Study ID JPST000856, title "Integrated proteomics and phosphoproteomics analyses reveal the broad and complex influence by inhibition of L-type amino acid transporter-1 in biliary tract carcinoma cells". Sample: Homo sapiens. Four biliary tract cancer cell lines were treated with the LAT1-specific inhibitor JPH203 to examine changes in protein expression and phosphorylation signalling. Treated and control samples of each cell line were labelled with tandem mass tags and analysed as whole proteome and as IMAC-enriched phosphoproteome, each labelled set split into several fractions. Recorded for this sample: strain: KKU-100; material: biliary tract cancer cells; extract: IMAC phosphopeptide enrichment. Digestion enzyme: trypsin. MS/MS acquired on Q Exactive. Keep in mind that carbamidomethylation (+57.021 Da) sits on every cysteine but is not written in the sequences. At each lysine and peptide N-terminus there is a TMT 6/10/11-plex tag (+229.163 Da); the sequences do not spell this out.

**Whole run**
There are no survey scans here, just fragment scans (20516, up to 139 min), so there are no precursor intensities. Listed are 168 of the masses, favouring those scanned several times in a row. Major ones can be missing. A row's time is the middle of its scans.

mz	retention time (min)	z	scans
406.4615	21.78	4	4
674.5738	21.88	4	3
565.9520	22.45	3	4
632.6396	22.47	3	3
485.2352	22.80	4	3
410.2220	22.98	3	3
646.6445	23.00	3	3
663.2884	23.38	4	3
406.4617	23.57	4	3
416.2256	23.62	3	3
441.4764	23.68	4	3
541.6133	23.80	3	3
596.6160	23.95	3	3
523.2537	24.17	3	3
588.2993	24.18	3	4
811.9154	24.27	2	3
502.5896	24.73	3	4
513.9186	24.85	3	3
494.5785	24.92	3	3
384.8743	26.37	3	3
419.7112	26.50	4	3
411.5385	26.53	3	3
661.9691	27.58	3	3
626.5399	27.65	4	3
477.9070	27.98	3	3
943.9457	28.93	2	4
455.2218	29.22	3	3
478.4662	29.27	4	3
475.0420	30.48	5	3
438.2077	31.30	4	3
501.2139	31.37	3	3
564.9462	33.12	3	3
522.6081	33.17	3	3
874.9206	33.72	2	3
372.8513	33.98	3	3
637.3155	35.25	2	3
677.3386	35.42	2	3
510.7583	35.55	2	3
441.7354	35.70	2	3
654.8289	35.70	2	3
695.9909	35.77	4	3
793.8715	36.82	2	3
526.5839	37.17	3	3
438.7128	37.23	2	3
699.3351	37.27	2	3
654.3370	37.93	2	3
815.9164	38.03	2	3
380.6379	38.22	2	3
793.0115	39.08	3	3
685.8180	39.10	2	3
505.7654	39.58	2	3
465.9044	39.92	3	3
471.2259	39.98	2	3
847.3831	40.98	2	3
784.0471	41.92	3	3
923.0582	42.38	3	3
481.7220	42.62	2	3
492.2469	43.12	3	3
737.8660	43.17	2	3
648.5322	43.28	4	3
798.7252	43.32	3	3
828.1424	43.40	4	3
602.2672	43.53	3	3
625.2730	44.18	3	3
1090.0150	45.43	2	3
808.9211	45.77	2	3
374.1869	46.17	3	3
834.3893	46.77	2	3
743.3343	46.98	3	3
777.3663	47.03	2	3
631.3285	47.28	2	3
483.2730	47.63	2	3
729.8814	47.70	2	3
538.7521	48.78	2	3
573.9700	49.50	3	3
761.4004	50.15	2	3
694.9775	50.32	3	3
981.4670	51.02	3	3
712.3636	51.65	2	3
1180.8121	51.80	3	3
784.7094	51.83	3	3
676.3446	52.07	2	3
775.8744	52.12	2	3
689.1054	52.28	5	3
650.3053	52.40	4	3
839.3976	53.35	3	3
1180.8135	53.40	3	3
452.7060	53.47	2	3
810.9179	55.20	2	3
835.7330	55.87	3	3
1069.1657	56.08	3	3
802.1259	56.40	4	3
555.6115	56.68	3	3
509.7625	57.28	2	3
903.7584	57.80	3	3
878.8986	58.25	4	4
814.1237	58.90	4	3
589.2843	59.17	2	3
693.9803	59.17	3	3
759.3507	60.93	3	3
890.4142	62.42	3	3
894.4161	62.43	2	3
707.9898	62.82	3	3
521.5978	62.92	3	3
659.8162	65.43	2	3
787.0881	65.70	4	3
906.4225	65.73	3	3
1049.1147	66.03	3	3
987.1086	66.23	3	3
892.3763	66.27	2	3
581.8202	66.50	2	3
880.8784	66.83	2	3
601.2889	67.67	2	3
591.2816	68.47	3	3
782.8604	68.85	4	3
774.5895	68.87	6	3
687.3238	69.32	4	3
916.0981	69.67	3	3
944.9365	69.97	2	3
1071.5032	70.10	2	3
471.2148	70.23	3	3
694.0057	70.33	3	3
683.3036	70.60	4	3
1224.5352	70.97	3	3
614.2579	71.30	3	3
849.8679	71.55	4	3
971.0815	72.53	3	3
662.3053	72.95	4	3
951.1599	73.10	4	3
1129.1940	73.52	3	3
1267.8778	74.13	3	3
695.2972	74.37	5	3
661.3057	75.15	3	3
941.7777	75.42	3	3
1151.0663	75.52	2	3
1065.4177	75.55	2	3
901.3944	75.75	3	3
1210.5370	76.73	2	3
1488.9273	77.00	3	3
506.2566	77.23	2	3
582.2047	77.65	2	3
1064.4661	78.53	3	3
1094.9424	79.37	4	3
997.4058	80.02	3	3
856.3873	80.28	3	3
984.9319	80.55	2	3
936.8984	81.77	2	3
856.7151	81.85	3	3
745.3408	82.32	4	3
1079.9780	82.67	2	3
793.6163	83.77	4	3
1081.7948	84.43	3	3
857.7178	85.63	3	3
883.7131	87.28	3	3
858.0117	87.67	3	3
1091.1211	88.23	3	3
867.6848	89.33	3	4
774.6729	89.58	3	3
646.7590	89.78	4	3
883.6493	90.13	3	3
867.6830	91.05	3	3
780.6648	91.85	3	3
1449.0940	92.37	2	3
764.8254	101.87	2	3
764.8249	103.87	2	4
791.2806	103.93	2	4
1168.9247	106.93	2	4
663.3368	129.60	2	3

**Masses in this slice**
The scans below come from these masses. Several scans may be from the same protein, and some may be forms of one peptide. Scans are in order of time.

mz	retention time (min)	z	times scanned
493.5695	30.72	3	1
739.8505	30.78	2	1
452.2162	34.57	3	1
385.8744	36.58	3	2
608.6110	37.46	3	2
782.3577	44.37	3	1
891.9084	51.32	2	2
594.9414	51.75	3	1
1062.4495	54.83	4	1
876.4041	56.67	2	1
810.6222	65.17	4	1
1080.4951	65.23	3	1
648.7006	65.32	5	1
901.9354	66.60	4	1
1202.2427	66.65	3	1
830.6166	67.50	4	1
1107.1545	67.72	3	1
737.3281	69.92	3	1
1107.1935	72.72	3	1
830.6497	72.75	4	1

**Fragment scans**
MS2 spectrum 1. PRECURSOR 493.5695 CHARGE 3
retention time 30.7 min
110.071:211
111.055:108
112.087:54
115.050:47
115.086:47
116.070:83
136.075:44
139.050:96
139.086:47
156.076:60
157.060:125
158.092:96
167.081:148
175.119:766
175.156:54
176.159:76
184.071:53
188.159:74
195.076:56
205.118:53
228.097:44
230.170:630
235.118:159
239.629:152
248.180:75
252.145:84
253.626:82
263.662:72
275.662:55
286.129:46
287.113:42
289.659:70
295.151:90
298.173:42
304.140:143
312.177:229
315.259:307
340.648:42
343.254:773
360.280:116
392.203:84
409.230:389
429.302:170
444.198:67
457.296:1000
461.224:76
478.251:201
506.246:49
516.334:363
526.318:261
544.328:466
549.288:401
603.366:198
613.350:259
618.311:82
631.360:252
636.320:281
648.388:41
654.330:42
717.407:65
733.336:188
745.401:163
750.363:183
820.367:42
Peak identities: 175.119 y(1), 312.177 y(2), 409.230 y(3), 205.118 y(3)^2, 343.254 b(1), 457.296 b(2), 544.328 b(3), 631.360 b(4), 745.401 b(5), 158.092 y(1)-NH3, 295.151 y(2)-NH3, 392.203 y(3)-NH3, 478.251 y(4)-H3PO4, 239.629 y(4)-H3PO4^2, 549.288 y(5)-H3PO4, 636.320 y(6)-H3PO4, 750.363 y(7)-H3PO4, 526.318 b(3)-H2O, 613.350 b(4)-H2O, 315.259 a(1), 429.302 a(2), 516.334 a(3), 603.366 a(4), 717.407 a(5), 235.118 internal-PH, 110.071 immonium H, 112.087 immonium R-NH3, 230.170 intact tag
Suggested sequence: LNSSNSAS[Phospho]PHR (99%)

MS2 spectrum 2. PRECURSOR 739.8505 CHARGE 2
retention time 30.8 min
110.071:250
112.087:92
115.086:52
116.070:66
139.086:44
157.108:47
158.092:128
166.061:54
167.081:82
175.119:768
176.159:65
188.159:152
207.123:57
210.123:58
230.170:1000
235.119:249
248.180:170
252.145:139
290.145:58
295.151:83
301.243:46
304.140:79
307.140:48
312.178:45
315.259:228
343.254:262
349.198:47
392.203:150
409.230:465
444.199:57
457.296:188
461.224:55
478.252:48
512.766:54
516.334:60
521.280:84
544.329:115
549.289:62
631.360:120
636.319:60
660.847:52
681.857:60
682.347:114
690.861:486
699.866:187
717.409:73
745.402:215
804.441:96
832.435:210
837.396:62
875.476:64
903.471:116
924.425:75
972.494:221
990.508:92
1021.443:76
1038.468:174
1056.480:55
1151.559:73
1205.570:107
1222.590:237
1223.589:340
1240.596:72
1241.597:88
The same neutral mass as scan 1, at another charge and at about the same time. Recurring here: scan 1's b(1), b(2), b(3), b(4), b(5), y(1), y(2) and y(3).
Peak identities: 175.119 y(1), 312.178 y(2), 409.230 y(3), 343.254 b(1), 457.296 b(2), 544.329 b(3), 631.360 b(4), 745.402 b(5), 832.435 b(6), 903.471 b(7), 157.108 y(1)-H2O, 158.092 y(1)-NH3, 295.151 y(2)-NH3, 392.203 y(3)-NH3, 478.252 y(4)-H3PO4, 549.289 y(5)-H3PO4, 636.319 y(6)-H3PO4, 837.396 y(8)-H3PO4, 924.425 y(9)-H3PO4, 1038.468 y(10)-H3PO4, 972.494 b(8)-H3PO4, 315.259 a(1), 516.334 a(3), 717.409 a(5), 804.441 a(6), 875.476 a(7), 690.861 prec-H3PO4^2, 207.123 internal-PH-CO, 235.119 internal-PH, 110.071 immonium H, 112.087 immonium R-NH3, 230.170 intact tag
Suggested sequence: LNSSNSAS[Phospho]PHR (99%)

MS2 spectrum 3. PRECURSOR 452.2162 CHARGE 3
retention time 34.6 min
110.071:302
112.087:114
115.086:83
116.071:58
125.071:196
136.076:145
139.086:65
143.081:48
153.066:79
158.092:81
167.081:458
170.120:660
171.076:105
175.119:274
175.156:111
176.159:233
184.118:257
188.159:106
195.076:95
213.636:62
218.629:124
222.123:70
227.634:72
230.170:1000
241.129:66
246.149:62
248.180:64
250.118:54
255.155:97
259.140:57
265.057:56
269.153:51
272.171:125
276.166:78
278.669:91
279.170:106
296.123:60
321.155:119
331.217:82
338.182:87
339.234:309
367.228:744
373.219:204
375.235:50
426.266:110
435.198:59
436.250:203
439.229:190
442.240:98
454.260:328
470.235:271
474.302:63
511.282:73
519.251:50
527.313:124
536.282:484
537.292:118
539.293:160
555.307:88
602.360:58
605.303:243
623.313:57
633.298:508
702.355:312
Peak identities: 338.182 y(2), 439.229 y(3), 536.282 y(4), 367.228 b(1), 184.118 b(1)^2, 454.260 b(2), 227.634 b(2)^2, 555.307 b(3), 321.155 y(2)-NH3, 519.251 y(4)-NH3, 605.303 y(5)-H3PO4, 702.355 y(6)-H3PO4, 436.250 b(2)-H2O, 218.629 b(2)-H2O^2, 537.292 b(3)-H2O, 269.153 b(3)-H2O^2, 339.234 a(1), 426.266 a(2), 527.313 a(3), 265.057 internal-PS[Phospho], 110.071 immonium H, 112.087 immonium R-NH3, 136.076 immonium Y, 230.170 intact tag
Suggested sequence: HSTPS[Phospho]PTRY (90%) or HST[Phospho]PSPTRY (10%)

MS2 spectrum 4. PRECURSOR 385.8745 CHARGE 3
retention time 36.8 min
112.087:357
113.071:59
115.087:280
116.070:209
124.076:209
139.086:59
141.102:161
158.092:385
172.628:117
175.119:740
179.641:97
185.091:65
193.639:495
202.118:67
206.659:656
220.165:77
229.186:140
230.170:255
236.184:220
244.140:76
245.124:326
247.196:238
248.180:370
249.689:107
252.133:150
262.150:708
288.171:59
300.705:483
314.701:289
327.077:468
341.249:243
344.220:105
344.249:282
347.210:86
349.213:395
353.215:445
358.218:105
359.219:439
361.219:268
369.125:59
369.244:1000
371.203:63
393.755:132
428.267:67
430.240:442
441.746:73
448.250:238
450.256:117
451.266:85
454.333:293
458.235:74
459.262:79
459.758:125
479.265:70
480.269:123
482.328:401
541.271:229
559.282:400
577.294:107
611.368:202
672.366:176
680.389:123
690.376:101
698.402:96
Peak identities: 175.119 y(1), 262.150 y(2), 361.219 y(3), 193.639 b(1)^2, 314.701 b(3)^2, 158.092 y(1)-NH3, 244.140 y(2)-H2O, 245.124 y(2)-NH3, 430.240 y(4)-H3PO4, 559.282 y(5)-H3PO4, 672.366 y(6)-H3PO4, 482.328 b(2)-NH3, 611.368 b(3)-NH3, 349.213 b(4)-H3PO4^2, 353.215 prec-H3PO4^3, 112.087 immonium R-NH3, 230.170 intact tag
Suggested sequence: RLES[Phospho]VSR (99%)

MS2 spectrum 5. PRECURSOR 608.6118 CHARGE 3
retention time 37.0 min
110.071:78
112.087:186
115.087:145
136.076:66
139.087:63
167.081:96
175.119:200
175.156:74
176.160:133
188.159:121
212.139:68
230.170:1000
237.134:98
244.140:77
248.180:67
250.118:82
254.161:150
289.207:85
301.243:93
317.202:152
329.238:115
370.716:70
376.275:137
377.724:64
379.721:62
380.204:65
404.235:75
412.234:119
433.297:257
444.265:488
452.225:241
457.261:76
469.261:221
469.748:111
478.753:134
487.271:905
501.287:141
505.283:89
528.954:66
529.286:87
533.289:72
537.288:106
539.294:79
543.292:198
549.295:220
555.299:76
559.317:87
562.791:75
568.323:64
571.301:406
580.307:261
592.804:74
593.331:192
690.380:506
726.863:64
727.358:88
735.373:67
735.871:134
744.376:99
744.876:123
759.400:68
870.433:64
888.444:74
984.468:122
Peak identities: 376.275 y(1), 433.297 y(2), 593.331 y(3), 690.380 y(4), 317.202 b(1), 404.235 b(2), 759.400 y(5)-H3PO4, 380.204 y(5)-H3PO4^2, 888.444 y(6)-H3PO4, 571.301 y(8)-H3PO4^2, 487.271 b(3)-H3PO4, 370.716 b(5)-H3PO4^2, 289.207 a(1), 112.087 immonium R-NH3, 230.170 intact tag
Suggested sequence: SST[Phospho]PRES[Phospho]PCGK (99%)

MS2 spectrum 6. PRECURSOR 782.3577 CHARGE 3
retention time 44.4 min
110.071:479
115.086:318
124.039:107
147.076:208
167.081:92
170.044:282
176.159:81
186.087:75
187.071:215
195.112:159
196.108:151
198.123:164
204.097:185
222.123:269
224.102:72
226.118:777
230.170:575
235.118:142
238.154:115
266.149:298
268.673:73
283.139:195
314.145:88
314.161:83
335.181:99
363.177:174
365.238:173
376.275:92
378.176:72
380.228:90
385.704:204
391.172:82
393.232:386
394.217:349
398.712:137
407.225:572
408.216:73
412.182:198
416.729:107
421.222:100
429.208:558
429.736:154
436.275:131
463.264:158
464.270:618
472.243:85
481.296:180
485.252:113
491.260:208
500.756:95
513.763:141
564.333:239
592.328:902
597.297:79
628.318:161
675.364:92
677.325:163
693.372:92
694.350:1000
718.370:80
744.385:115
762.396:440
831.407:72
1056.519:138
Peak identities: 147.076 y(1), 204.097 y(2), 429.208 y(4), 597.297 y(6), 694.350 y(7), 831.407 y(8), 1056.519 y(10), 393.232 b(1), 464.270 b(2), 592.328 b(3), 693.372 b(4), 186.087 y(2)-H2O, 187.071 y(2)-NH3, 314.145 y(3)-H2O, 412.182 y(4)-NH3, 677.325 y(7)-NH3, 675.364 b(4)-H2O, 762.396 b(5)-H3PO4, 365.238 a(1), 436.275 a(2), 564.333 a(3), 195.112 internal-PP, 198.123 internal-PQ-CO, 226.118 internal-PQ, 235.118 internal-HP, 266.149 internal-PPA, 283.139 internal-PQG, 363.177 internal-PQH, 491.260 internal-PPAPQ, 628.318 internal-PQHPPA, 110.071 immonium H, 230.170 intact tag
Suggested sequence: YAQTS[Phospho]PQGM[Oxidation]PQHPPAPQGQ (98%)

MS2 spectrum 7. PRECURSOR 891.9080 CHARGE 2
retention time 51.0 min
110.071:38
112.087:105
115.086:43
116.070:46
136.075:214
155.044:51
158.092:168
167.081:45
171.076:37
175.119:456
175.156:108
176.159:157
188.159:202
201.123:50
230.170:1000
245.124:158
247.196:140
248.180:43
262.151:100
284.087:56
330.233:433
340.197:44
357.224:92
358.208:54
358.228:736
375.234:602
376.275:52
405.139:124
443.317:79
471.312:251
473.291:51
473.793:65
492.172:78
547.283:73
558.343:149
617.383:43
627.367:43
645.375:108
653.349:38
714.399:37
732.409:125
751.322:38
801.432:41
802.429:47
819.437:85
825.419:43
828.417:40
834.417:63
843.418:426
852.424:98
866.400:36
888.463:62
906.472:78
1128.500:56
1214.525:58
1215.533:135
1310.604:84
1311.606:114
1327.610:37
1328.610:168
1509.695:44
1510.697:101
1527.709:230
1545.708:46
Peak identities: 175.119 y(1), 262.151 y(2), 375.234 y(3), 547.283 y(5), 358.228 b(1), 471.312 b(2), 558.343 b(3), 645.375 b(4), 732.409 b(5), 819.437 b(6), 906.472 b(7), 158.092 y(1)-NH3, 245.124 y(2)-NH3, 357.224 y(3)-H2O, 358.208 y(3)-NH3, 866.400 y(8)-H3PO4, 1214.525 y(12)-H3PO4, 1327.610 y(13)-H3PO4, 627.367 b(4)-H2O, 714.399 b(5)-H2O, 801.432 b(6)-H2O, 888.463 b(7)-H2O, 1310.604 b(11)-H3PO4, 330.233 a(1), 443.317 a(2), 617.383 a(4), 201.123 internal-LS, 112.087 immonium R-NH3, 136.075 immonium Y, 230.170 intact tag, 1311.606 b(11)-H3PO4 M+1
Suggested sequence: QLSSSSSYS[Phospho]GDISR (95%)

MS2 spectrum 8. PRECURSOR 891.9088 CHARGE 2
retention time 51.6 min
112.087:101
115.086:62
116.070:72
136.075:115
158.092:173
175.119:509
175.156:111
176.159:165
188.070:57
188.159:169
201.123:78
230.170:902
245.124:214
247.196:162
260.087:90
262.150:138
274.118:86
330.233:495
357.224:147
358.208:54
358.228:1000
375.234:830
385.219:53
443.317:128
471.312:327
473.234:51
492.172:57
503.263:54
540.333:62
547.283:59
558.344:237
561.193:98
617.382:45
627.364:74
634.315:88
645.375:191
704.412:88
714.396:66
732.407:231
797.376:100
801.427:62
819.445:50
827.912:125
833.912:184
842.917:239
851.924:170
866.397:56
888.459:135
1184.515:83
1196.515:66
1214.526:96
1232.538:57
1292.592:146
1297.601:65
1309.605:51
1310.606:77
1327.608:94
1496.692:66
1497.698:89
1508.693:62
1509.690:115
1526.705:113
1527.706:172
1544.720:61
The same precursor as scan 7. A modification may sit on another residue here, which would move the fragments between the two sites. The peaks in common include scan 7's b(3), b(4), b(5), b(6), y(1), y(2), y(3) and y(5).
Peak identities: 175.119 y(1), 262.150 y(2), 375.234 y(3), 547.283 y(5), 634.315 y(6), 797.376 y(7), 358.228 b(1), 471.312 b(2), 558.344 b(3), 645.375 b(4), 732.407 b(5), 819.445 b(6), 158.092 y(1)-NH3, 245.124 y(2)-NH3, 357.224 y(3)-H2O, 358.208 y(3)-NH3, 473.234 y(4)-NH3, 866.397 y(8)-H3PO4, 1214.526 y(12)-H3PO4, 1327.608 y(13)-H3PO4, 540.333 b(3)-H2O, 627.364 b(4)-H2O, 714.396 b(5)-H2O, 801.427 b(6)-H2O, 888.459 b(7)-H3PO4, 1310.606 b(11)-H3PO4, 330.233 a(1), 443.317 a(2), 617.382 a(4), 704.412 a(5), 842.917 prec-H3PO4^2, 201.123 internal-LS, 260.087 internal-SGD, 112.087 immonium R-NH3, 136.075 immonium Y, 230.170 intact tag
Suggested sequence: QLSSSSS[Phospho]YSGDISR (95%)

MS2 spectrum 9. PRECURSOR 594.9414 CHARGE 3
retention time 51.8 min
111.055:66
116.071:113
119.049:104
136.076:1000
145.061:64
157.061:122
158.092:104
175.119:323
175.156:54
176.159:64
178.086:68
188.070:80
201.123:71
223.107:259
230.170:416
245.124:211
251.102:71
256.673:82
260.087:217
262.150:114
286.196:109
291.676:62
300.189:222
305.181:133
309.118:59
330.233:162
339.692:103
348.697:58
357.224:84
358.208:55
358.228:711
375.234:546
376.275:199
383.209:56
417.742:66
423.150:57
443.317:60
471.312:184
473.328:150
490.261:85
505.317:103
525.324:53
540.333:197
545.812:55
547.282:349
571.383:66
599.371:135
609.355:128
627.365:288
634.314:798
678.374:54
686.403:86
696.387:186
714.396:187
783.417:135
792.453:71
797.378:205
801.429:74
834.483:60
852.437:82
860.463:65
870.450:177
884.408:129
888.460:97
The same neutral mass as scan 8, at another charge and at about the same time. A modification may sit on another residue here, which would move the fragments between the two sites. The peaks in common include that scan's b(1), b(2), y(1), y(2), y(3), y(5), y(6) and y(7).
Peak identities: 175.119 y(1), 262.150 y(2), 375.234 y(3), 490.261 y(4), 547.282 y(5), 634.314 y(6), 797.378 y(7), 884.408 y(8), 358.228 b(1), 471.312 b(2), 158.092 y(1)-NH3, 245.124 y(2)-NH3, 357.224 y(3)-H2O, 358.208 y(3)-NH3, 540.333 b(3)-H3PO4, 627.365 b(4)-H3PO4, 714.396 b(5)-H3PO4, 801.429 b(6)-H3PO4, 888.460 b(7)-H3PO4, 330.233 a(1), 443.317 a(2), 145.061 internal-SG, 201.123 internal-IS, 223.107 internal-SY-CO, 251.102 internal-SY, 260.087 internal-SGD, 423.150 internal-YSGD, 136.076 immonium Y, 230.170 intact tag
Suggested sequence: QLS[Phospho]SSSSYSGDISR (80%) or QLSS[Phospho]SSSYSGDISR (10%) or QLSSS[Phospho]SSYSGDISR (5%)

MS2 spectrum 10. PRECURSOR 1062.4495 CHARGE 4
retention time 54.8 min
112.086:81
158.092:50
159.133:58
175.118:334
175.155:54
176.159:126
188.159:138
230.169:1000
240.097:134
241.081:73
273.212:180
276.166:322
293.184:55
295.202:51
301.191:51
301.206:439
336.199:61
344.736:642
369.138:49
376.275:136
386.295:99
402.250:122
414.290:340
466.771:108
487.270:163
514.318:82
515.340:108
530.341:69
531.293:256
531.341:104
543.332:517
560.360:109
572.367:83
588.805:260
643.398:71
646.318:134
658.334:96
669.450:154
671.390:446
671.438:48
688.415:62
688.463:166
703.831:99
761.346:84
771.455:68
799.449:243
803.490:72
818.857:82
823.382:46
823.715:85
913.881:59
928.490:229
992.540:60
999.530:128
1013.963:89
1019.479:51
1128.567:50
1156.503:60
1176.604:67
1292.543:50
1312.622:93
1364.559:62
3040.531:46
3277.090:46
Peak identities: 175.118 y(1), 295.202 y(3)^2, 688.463 y(4), 344.736 y(4)^2, 803.490 y(5), 402.250 y(5)^2, 466.771 y(6)^2, 531.293 y(7)^2, 1176.604 y(8), 588.805 y(8)^2, 646.318 y(9)^2, 703.831 y(10)^2, 761.346 y(11)^2, 818.857 y(12)^2, 823.382 y(17)^3, 301.206 b(1), 414.290 b(2), 543.332 b(3), 671.390 b(4), 799.449 b(5), 928.490 b(6), 999.530 b(7), 1128.567 b(8), 158.092 y(1)-NH3, 572.367 y(3)-NH3, 671.438 y(4)-NH3, 1312.622 b(10)-H3PO4, 273.212 a(1), 386.295 a(2), 515.340 a(3), 643.398 a(4), 771.455 a(5), 112.086 immonium R-NH3, 230.169 intact tag, 823.715 y(17)^3 M+1
Suggested sequence: ALEQQEAES[Phospho]DSS[Phospho]DTEEKDDDDDDEEDVGKR (25%) or ALEQQEAES[Phospho]DS[Phospho]SDTEEKDDDDDDEEDVGKR (20%) or ALEQQEAESDS[Phospho]S[Phospho]DTEEKDDDDDDEEDVGKR (15%) or ALEQQEAES[Phospho]DSSDT[Phospho]EEKDDDDDDEEDVGKR (15%)

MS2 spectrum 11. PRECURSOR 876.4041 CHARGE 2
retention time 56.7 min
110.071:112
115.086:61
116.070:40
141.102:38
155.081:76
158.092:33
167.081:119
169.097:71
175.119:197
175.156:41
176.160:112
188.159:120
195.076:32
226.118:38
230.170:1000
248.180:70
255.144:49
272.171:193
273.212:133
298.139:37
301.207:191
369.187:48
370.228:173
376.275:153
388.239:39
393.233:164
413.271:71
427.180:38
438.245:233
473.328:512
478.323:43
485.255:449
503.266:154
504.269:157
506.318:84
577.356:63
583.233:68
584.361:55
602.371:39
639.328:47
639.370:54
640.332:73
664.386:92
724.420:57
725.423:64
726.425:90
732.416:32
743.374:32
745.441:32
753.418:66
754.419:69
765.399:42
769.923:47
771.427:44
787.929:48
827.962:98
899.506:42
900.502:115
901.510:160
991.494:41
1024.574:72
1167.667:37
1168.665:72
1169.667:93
Peak identities: 175.119 y(1), 272.171 y(2), 393.233 b(1), 506.318 b(2), 577.356 b(3), 664.386 b(4), 158.092 y(1)-NH3, 255.144 y(2)-NH3, 438.245 y(4)-H3PO4, 745.441 b(5)-H2O, 478.323 a(2), 230.170 intact tag
Suggested sequence: YIASVQGST[Phospho]PS[Phospho]PR (70%) or YIASVQGS[Phospho]TPS[Phospho]PR (20%)

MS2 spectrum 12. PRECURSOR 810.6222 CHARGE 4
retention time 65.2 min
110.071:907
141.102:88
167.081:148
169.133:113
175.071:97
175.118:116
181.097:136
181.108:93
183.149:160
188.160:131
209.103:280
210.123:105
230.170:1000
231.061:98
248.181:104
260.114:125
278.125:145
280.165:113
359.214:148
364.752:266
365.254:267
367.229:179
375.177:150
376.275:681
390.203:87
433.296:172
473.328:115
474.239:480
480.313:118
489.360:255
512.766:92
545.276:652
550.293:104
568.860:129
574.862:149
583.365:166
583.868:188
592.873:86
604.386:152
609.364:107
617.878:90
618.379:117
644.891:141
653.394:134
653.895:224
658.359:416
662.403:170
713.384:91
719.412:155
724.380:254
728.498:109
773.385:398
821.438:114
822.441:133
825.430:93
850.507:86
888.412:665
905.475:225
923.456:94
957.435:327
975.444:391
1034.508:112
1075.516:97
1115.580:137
Peak identities: no assignments
Suggested sequence: no reliable match

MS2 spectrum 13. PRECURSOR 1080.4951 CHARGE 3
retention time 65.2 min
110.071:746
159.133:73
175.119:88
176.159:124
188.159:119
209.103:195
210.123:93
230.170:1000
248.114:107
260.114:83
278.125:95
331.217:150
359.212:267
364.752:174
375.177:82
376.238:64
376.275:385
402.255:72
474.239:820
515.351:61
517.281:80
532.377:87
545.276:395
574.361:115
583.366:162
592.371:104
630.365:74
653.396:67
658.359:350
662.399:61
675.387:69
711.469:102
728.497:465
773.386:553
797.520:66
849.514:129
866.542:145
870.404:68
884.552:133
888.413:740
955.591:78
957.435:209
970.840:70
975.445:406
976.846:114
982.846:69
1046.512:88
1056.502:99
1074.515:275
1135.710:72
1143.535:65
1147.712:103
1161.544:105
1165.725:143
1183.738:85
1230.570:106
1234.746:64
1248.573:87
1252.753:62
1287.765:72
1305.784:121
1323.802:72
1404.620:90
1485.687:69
Peak identities: 376.275 y(1), 532.377 y(2), 728.497 y(4), 364.752 y(4)^2, 359.212 b(1), 474.239 b(2), 545.276 b(3), 658.359 b(4), 773.386 b(5), 888.413 b(6), 975.445 b(7), 1074.515 b(8), 1161.544 b(9), 1248.573 b(10), 515.351 y(2)-NH3, 711.469 y(4)-NH3, 797.520 y(5)-H3PO4, 884.552 y(6)-H3PO4, 955.591 y(7)-H3PO4, 1165.725 y(9)-H3PO4, 583.366 y(9)-H3PO4^2, 1252.753 y(10)-H3PO4, 1323.802 y(11)-H3PO4, 662.399 y(11)-H3PO4^2, 870.404 b(6)-H2O, 957.435 b(7)-H2O, 1056.502 b(8)-H2O, 1143.535 b(9)-H2O, 1230.570 b(10)-H2O, 331.217 a(1), 517.281 a(3), 630.365 a(4), 1046.512 a(8), 209.103 internal-HA, 110.071 immonium H, 230.170 intact tag
Suggested sequence: EDALDDSVSSS[Phospho]S[Phospho]VHASPLASS[Phospho]PVRK (65%) or EDALDDSVSS[Phospho]SS[Phospho]VHASPLASS[Phospho]PVRK (10%) or EDALDDSVSS[Phospho]S[Phospho]SVHASPLASS[Phospho]PVRK (10%)

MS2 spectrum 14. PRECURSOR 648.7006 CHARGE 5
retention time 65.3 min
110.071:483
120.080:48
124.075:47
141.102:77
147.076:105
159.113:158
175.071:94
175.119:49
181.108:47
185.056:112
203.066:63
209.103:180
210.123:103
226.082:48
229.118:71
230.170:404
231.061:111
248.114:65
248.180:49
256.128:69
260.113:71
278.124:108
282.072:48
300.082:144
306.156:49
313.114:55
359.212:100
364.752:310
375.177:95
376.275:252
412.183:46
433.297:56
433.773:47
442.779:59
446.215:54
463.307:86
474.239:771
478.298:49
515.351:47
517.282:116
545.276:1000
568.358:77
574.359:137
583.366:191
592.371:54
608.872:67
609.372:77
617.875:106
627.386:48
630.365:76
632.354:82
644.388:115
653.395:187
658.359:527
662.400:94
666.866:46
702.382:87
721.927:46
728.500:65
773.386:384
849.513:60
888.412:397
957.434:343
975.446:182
Peak identities: 376.275 y(1), 728.500 y(4), 364.752 y(4)^2, 632.354 y(9)^2, 359.212 b(1), 474.239 b(2), 545.276 b(3), 658.359 b(4), 773.386 b(5), 888.412 b(6), 975.446 b(7), 515.351 y(2)-NH3, 442.779 y(6)-H3PO4^2, 478.298 y(7)-H3PO4^2, 583.366 y(9)-H3PO4^2, 666.866 y(10)-H3PO4^2, 702.382 y(11)-H3PO4^2, 957.434 b(7)-H2O, 517.282 a(3), 630.365 a(4), 147.076 internal-SS-CO, 175.071 internal-SS, 181.108 internal-HA-CO, 185.056 internal-DS-H2O, 203.066 internal-DS, 209.103 internal-HA, 229.118 internal-LD, 231.061 internal-DD, 110.071 immonium H, 230.170 intact tag
Suggested sequence: EDALDDSVSSSS[Phospho]VHAS[Phospho]PLASS[Phospho]PVRK (15%) or EDALDDSVS[Phospho]SSSVHAS[Phospho]PLASS[Phospho]PVRK (15%) or EDALDDSVSS[Phospho]SSVHAS[Phospho]PLASS[Phospho]PVRK (15%) or EDALDDSVSSS[Phospho]SVHAS[Phospho]PLASS[Phospho]PVRK (15%)

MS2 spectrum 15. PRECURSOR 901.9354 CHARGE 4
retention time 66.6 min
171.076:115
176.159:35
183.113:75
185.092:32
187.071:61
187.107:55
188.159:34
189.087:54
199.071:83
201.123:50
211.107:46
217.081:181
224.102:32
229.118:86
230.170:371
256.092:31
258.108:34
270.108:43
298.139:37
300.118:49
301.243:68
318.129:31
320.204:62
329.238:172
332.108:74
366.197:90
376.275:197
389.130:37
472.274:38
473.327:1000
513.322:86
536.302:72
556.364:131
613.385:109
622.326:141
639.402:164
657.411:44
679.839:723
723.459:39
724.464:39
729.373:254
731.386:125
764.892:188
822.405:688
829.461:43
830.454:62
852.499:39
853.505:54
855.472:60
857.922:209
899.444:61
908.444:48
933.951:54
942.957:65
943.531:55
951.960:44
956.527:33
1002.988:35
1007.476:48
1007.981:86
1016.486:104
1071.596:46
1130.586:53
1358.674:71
Peak identities: 376.275 y(1), 473.327 y(2), 731.386 b(4), 366.197 b(4)^2, 830.454 b(5), 943.531 b(6), 472.274 b(6)^2, 1071.596 b(7), 536.302 b(7)^2, 622.326 b(9)^2, 1358.674 b(10), 679.839 b(10)^2, 729.373 b(11)^2, 764.892 b(12)^2, 822.405 b(13)^2, 857.922 b(14)^2, 908.444 b(15)^2, 951.960 b(16)^2, 1016.486 b(17)^2, 556.364 y(3)-H3PO4, 657.411 y(4)-H3PO4, 899.444 b(15)-H2O^2, 942.957 b(16)-H2O^2, 1007.476 b(17)-H2O^2, 171.076 internal-TS-H2O, 187.071 internal-AD, 187.107 internal-VS, 189.087 internal-TS, 199.071 internal-TD-H2O, 201.123 internal-EV-CO, 211.107 internal-EV-H2O, 217.081 internal-TD, 229.118 internal-EV, 258.108 internal-ADA, 300.118 internal-TSE-H2O, 318.129 internal-TSE, 230.170 intact tag, 1007.981 b(17)-H2O^2 M+1
Suggested sequence: ERTDVIQGDDVADATSEVEVSSTSETT[Phospho]PK (95%)

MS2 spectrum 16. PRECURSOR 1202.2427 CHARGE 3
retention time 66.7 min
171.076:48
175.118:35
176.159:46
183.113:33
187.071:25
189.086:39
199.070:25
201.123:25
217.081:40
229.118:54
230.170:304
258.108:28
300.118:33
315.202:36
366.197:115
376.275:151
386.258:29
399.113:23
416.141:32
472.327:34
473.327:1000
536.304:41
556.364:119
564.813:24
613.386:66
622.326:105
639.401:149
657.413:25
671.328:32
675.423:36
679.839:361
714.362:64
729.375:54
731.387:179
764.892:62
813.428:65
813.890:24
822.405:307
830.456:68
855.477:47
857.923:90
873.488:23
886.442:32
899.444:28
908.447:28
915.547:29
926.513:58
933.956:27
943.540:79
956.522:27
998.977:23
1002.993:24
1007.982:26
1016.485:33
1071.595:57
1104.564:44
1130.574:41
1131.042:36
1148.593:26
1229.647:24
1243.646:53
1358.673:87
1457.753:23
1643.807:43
Peak identities: 376.275 y(1), 473.327 y(2), 731.387 b(4), 366.197 b(4)^2, 830.456 b(5), 943.540 b(6), 1071.595 b(7), 536.304 b(7)^2, 564.813 b(8)^2, 1243.646 b(9), 622.326 b(9)^2, 1358.673 b(10), 679.839 b(10)^2, 1457.753 b(11), 729.375 b(11)^2, 764.892 b(12)^2, 1643.807 b(13), 822.405 b(13)^2, 857.923 b(14)^2, 908.447 b(15)^2, 1016.485 b(17)^2, 556.364 y(3)-H3PO4, 657.413 y(4)-H3PO4, 873.488 y(6)-H3PO4, 1148.593 y(9)-H3PO4, 714.362 b(4)-NH3, 813.428 b(5)-NH3, 926.513 b(6)-NH3, 671.328 b(10)-NH3^2, 813.890 b(13)-NH3^2, 899.444 b(15)-H2O^2, 915.547 a(6), 171.076 internal-TS-H2O, 187.071 internal-AD, 189.086 internal-TS, 199.070 internal-TD-H2O, 201.123 internal-EV-CO, 217.081 internal-TD, 229.118 internal-EV, 258.108 internal-ADA, 416.141 internal-QGDD, 230.170 intact tag
Suggested sequence: ERTDVIQGDDVADATSEVEVSSTSETT[Phospho]PK (40%) or ERTDVIQGDDVADATSEVEVSSTS[Phospho]ETTPK (25%) or ERTDVIQGDDVADATSEVEVSS[Phospho]TSETTPK (10%) or ERTDVIQGDDVADATSEVEVSST[Phospho]SETTPK (10%)

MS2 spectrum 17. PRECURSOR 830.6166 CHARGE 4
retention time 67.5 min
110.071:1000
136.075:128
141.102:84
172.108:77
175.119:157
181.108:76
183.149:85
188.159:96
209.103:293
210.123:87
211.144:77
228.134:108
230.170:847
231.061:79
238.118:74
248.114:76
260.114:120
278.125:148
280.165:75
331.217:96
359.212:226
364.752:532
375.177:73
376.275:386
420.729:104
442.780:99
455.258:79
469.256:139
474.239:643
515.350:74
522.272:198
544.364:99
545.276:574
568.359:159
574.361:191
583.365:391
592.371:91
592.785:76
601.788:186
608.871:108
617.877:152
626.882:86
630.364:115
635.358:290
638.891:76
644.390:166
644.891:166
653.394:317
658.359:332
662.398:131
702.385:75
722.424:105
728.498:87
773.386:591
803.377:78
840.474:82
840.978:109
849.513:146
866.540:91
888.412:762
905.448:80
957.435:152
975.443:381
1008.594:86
Peak identities: 376.275 y(1), 728.498 y(4), 364.752 y(4)^2, 359.212 b(1), 474.239 b(2), 545.276 b(3), 658.359 b(4), 773.386 b(5), 888.412 b(6), 975.443 b(7), 515.350 y(2)-NH3, 442.780 y(6)-H3PO4^2, 583.365 y(9)-H3PO4^2, 626.882 y(10)-H3PO4^2, 662.398 y(11)-H3PO4^2, 702.385 y(11)-H2O^2, 957.435 b(7)-H2O, 331.217 a(1), 630.364 a(4), 181.108 internal-HA-CO, 183.149 internal-PL-CO, 209.103 internal-HA, 211.144 internal-PL, 231.061 internal-DD, 110.071 immonium H, 230.170 intact tag
Suggested sequence: EDALDDSVS[Phospho]SS[Phospho]S[Phospho]VHASPLASS[Phospho]PVRK (10%) or EDALDDSVS[Phospho]S[Phospho]SS[Phospho]VHASPLASS[Phospho]PVRK (10%) or EDALDDSVSS[Phospho]S[Phospho]S[Phospho]VHASPLASS[Phospho]PVRK (10%) or EDALDDSVS[Phospho]S[Phospho]S[Phospho]SVHASPLASS[Phospho]PVRK (10%)

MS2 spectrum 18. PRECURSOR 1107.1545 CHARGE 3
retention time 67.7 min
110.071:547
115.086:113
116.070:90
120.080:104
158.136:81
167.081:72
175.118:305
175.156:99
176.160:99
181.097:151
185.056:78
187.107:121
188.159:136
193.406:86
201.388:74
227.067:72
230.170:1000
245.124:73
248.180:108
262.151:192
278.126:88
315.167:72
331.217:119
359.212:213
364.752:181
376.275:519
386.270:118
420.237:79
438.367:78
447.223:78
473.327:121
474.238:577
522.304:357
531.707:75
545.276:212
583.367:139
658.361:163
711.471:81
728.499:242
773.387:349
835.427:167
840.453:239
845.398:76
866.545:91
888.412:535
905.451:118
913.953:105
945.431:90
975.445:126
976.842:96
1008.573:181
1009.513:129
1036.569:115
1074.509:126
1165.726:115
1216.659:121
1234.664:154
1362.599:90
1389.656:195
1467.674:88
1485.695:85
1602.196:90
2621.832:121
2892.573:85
Peak identities: 376.275 y(1), 728.499 y(4), 364.752 y(4)^2, 359.212 b(1), 474.238 b(2), 545.276 b(3), 658.361 b(4), 773.387 b(5), 888.412 b(6), 975.445 b(7), 1074.509 b(8), 711.471 y(4)-NH3, 1165.726 y(9)-H3PO4, 583.367 y(9)-H3PO4^2, 331.217 a(1), 110.071 immonium H, 230.170 intact tag
Suggested sequence: EDALDDSVSS[Phospho]SS[Phospho]VHAS[Phospho]PLASS[Phospho]PVRK (15%) or EDALDDSVSSS[Phospho]S[Phospho]VHAS[Phospho]PLASS[Phospho]PVRK (15%) or EDALDDSVSS[Phospho]S[Phospho]SVHAS[Phospho]PLASS[Phospho]PVRK (10%) or EDALDDSVS[Phospho]SSS[Phospho]VHAS[Phospho]PLASS[Phospho]PVRK (10%)

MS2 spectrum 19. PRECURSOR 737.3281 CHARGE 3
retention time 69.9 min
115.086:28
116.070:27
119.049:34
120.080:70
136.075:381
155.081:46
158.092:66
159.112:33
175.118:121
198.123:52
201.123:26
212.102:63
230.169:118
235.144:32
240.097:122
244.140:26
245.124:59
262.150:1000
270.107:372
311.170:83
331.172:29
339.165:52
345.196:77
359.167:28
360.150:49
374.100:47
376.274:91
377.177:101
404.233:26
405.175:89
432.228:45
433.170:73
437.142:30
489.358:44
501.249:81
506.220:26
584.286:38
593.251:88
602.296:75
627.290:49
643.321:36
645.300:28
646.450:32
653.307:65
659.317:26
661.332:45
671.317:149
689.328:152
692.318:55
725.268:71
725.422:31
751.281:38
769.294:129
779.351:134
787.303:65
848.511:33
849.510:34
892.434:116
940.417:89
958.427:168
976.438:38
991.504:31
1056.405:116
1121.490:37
Peak identities: 175.118 y(1), 262.150 y(2), 345.196 b(1), 787.303 b(5), 1056.405 b(8), 158.092 y(1)-NH3, 244.140 y(2)-H2O, 245.124 y(2)-NH3, 359.167 y(3)-NH3, 501.249 b(3)-H3PO4, 602.296 b(4)-H3PO4, 689.328 b(5)-H3PO4, 769.294 b(5)-H2O, 958.427 b(8)-H3PO4, 1121.490 b(9)-H3PO4, 155.081 internal-PG, 201.123 internal-LS, 270.107 internal-PGD, 433.170 internal-PGDY, 136.075 immonium Y, 230.169 intact tag
Suggested sequence: DS[Phospho]STSPGDYVLSVSENSR with an M+1 precursor (90%)

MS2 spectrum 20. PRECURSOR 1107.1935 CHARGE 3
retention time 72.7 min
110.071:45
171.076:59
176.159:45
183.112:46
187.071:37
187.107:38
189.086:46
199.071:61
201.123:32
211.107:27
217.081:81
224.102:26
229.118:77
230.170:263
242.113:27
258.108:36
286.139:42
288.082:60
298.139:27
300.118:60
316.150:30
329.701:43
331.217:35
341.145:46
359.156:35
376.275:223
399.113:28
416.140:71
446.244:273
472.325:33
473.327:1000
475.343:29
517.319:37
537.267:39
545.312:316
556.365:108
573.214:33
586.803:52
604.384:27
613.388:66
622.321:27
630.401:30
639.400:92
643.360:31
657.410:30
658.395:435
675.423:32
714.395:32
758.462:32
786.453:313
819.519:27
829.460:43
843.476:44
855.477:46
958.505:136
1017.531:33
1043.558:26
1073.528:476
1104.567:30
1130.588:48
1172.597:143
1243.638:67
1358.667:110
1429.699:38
Peak identities: 376.275 y(1), 473.327 y(2), 331.217 b(1), 446.244 b(2), 545.312 b(3), 658.395 b(4), 786.453 b(5), 843.476 b(6), 958.505 b(7), 1073.528 b(8), 1172.597 b(9), 1243.638 b(10), 1358.667 b(11), 1429.699 b(12), 556.365 y(3)-H3PO4, 657.410 y(4)-H3PO4, 517.319 a(3), 630.401 a(4), 758.462 a(5), 171.076 internal-TS-H2O, 187.071 internal-AD, 187.107 internal-VS, 189.086 internal-TS, 199.071 internal-SE-H2O, 201.123 internal-EV-CO, 211.107 internal-EV-H2O, 217.081 internal-SE, 229.118 internal-EV, 258.108 internal-ADA, 286.139 internal-DVA, 288.082 internal-GDD, 298.139 internal-SEV-H2O, 316.150 internal-SEV, 359.156 internal-ADAT, 416.140 internal-QGDD, 230.170 intact tag
Suggested sequence: TDVIQGDDVADATSEVEVSSTSETT[Phospho]PK (20%) or TDVIQGDDVADATSEVEVSS[Phospho]TSETTPK (20%) or TDVIQGDDVADATSEVEVSSTS[Phospho]ETTPK (15%) or TDVIQGDDVADATSEVEVS[Phospho]STSETTPK (15%)

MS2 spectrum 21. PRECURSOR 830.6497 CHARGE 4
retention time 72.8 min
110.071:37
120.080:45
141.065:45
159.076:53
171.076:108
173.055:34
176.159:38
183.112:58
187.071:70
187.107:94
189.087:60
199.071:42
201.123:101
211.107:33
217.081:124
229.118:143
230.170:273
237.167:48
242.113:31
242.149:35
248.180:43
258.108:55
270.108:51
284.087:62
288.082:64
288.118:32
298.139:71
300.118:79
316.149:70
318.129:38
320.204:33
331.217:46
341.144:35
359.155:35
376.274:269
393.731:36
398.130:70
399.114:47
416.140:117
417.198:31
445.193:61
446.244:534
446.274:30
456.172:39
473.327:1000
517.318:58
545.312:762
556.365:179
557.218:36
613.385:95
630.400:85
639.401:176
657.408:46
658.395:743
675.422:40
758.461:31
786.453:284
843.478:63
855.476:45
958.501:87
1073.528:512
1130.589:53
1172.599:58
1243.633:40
Compared with scan 15, this peptide measures about 285.14 Da lighter. Shared peaks include that scan's y(1) and y(2). Moved by the same mass: scan 15's b(4) to 446.244 (b(2) here), b(5) to 545.312 (b(3) here), b(6) to 658.395 (b(4) here), b(7) to 786.453 (b(5) here), b(10) to 1073.528 (b(8) here).
Peak identities: 376.274 y(1), 473.327 y(2), 237.167 y(2)^2, 331.217 b(1), 446.244 b(2), 545.312 b(3), 658.395 b(4), 786.453 b(5), 843.478 b(6), 958.501 b(7), 1073.528 b(8), 1172.599 b(9), 1243.633 b(10), 556.365 y(3)-H3PO4, 657.408 y(4)-H3PO4, 393.731 y(5)-H3PO4^2, 517.318 a(3), 630.400 a(4), 758.461 a(5), 159.076 internal-AD-CO, 171.076 internal-TS-H2O, 173.055 internal-GD, 187.071 internal-AD, 187.107 internal-VS, 189.087 internal-TS, 199.071 internal-SE-H2O, 201.123 internal-EV-CO, 211.107 internal-EV-H2O, 217.081 internal-SE, 229.118 internal-EV, 242.149 internal-IQ, 258.108 internal-ADA, 270.108 internal-DAT-H2O, 288.082 internal-GDD, 288.118 internal-DAT, 298.139 internal-SEV-H2O, 300.118 internal-TSE-H2O, 316.149 internal-SEV, 318.129 internal-TSE, 359.155 internal-ADAT, 416.140 internal-QGDD, 417.198 internal-TSEV, 445.193 internal-SEVE, 230.170 intact tag
Suggested sequence: TDVIQGDDVADATSEVEVSSTSETT[Phospho]PK (75%)

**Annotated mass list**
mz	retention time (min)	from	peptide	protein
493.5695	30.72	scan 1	LNSSNSAS[Phospho]PHR	RANBP2
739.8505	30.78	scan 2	LNSSNSAS[Phospho]PHR	RANBP2
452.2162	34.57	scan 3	HSTPS[Phospho]PTRY (site uncertain)	RANBP2
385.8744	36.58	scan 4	RLES[Phospho]VSR	ABCC1 (or a close relative)
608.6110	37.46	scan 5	SST[Phospho]PRES[Phospho]PCGK	RANBP2 (or a close relative)
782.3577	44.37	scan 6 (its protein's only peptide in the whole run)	YAQTS[Phospho]PQGM[Oxidation]PQHPPAPQGQ	FUBP1 (rests on one peptide)
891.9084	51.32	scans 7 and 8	QLSSSSS[Phospho]YSGDISR	ABCC1
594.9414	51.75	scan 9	QLS[Phospho]SSSSYSGDISR (site uncertain)	ABCC1
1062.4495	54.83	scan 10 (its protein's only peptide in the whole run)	ALEQQEAES[Phospho]DSS[Phospho]DTEEKDDDDDDEEDVGKR (only a guess)	MAK16, if the peptide is right (rests on one peptide)
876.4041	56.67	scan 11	YIASVQGST[Phospho]PS[Phospho]PR (site uncertain)	RANBP2
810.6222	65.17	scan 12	no label	-
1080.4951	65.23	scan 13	EDALDDSVSSS[Phospho]S[Phospho]VHASPLASS[Phospho]PVRK (site uncertain)	RANBP2 (or a close relative)
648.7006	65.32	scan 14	EDALDDSVSSSS[Phospho]VHAS[Phospho]PLASS[Phospho]PVRK (only a guess)	RANBP2 (or a close relative), if the peptide is right
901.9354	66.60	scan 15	ERTDVIQGDDVADATSEVEVSSTSETT[Phospho]PK	RANBP2
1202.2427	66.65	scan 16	ERTDVIQGDDVADATSEVEVSSTSETT[Phospho]PK (site uncertain)	RANBP2
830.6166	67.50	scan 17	EDALDDSVS[Phospho]SS[Phospho]S[Phospho]VHASPLASS[Phospho]PVRK (only a guess)	RANBP2 (or a close relative), if the peptide is right
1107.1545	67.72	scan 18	EDALDDSVSS[Phospho]SS[Phospho]VHAS[Phospho]PLASS[Phospho]PVRK (only a guess)	RANBP2 (or a close relative), if the peptide is right
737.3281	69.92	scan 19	DS[Phospho]STSPGDYVLSVSENSR with an M+1 precursor	-
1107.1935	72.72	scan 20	TDVIQGDDVADATSEVEVSSTSETT[Phospho]PK (only a guess)	RANBP2, if the peptide is right
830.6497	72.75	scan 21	TDVIQGDDVADATSEVEVSSTSETT[Phospho]PK (uncertain)	RANBP2, if the peptide is right

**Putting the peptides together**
- Scans 1, 2, 3, 5, 11, 13, 15 and 16: 6 peptides of E3 SUMO-protein ligase RanBP2 (RANBP2, P49792). These scans cover residues 11-23, 777-785, 830-840, 2231-2255, 2456-2466 and 2478-2506 of its 3224 residues. 2 of the peptides could also come from a close relative. Scans 14, 17, 18, 20 and 21 may belong here too.
- Scans 4, 7, 8 and 9: 2 peptides of Multidrug resistance-associated protein 1 (ABCC1, P33527). These scans cover residues 913-926 and 1142-1148 of its 1531 residues. 1 of the peptides could also come from a close relative.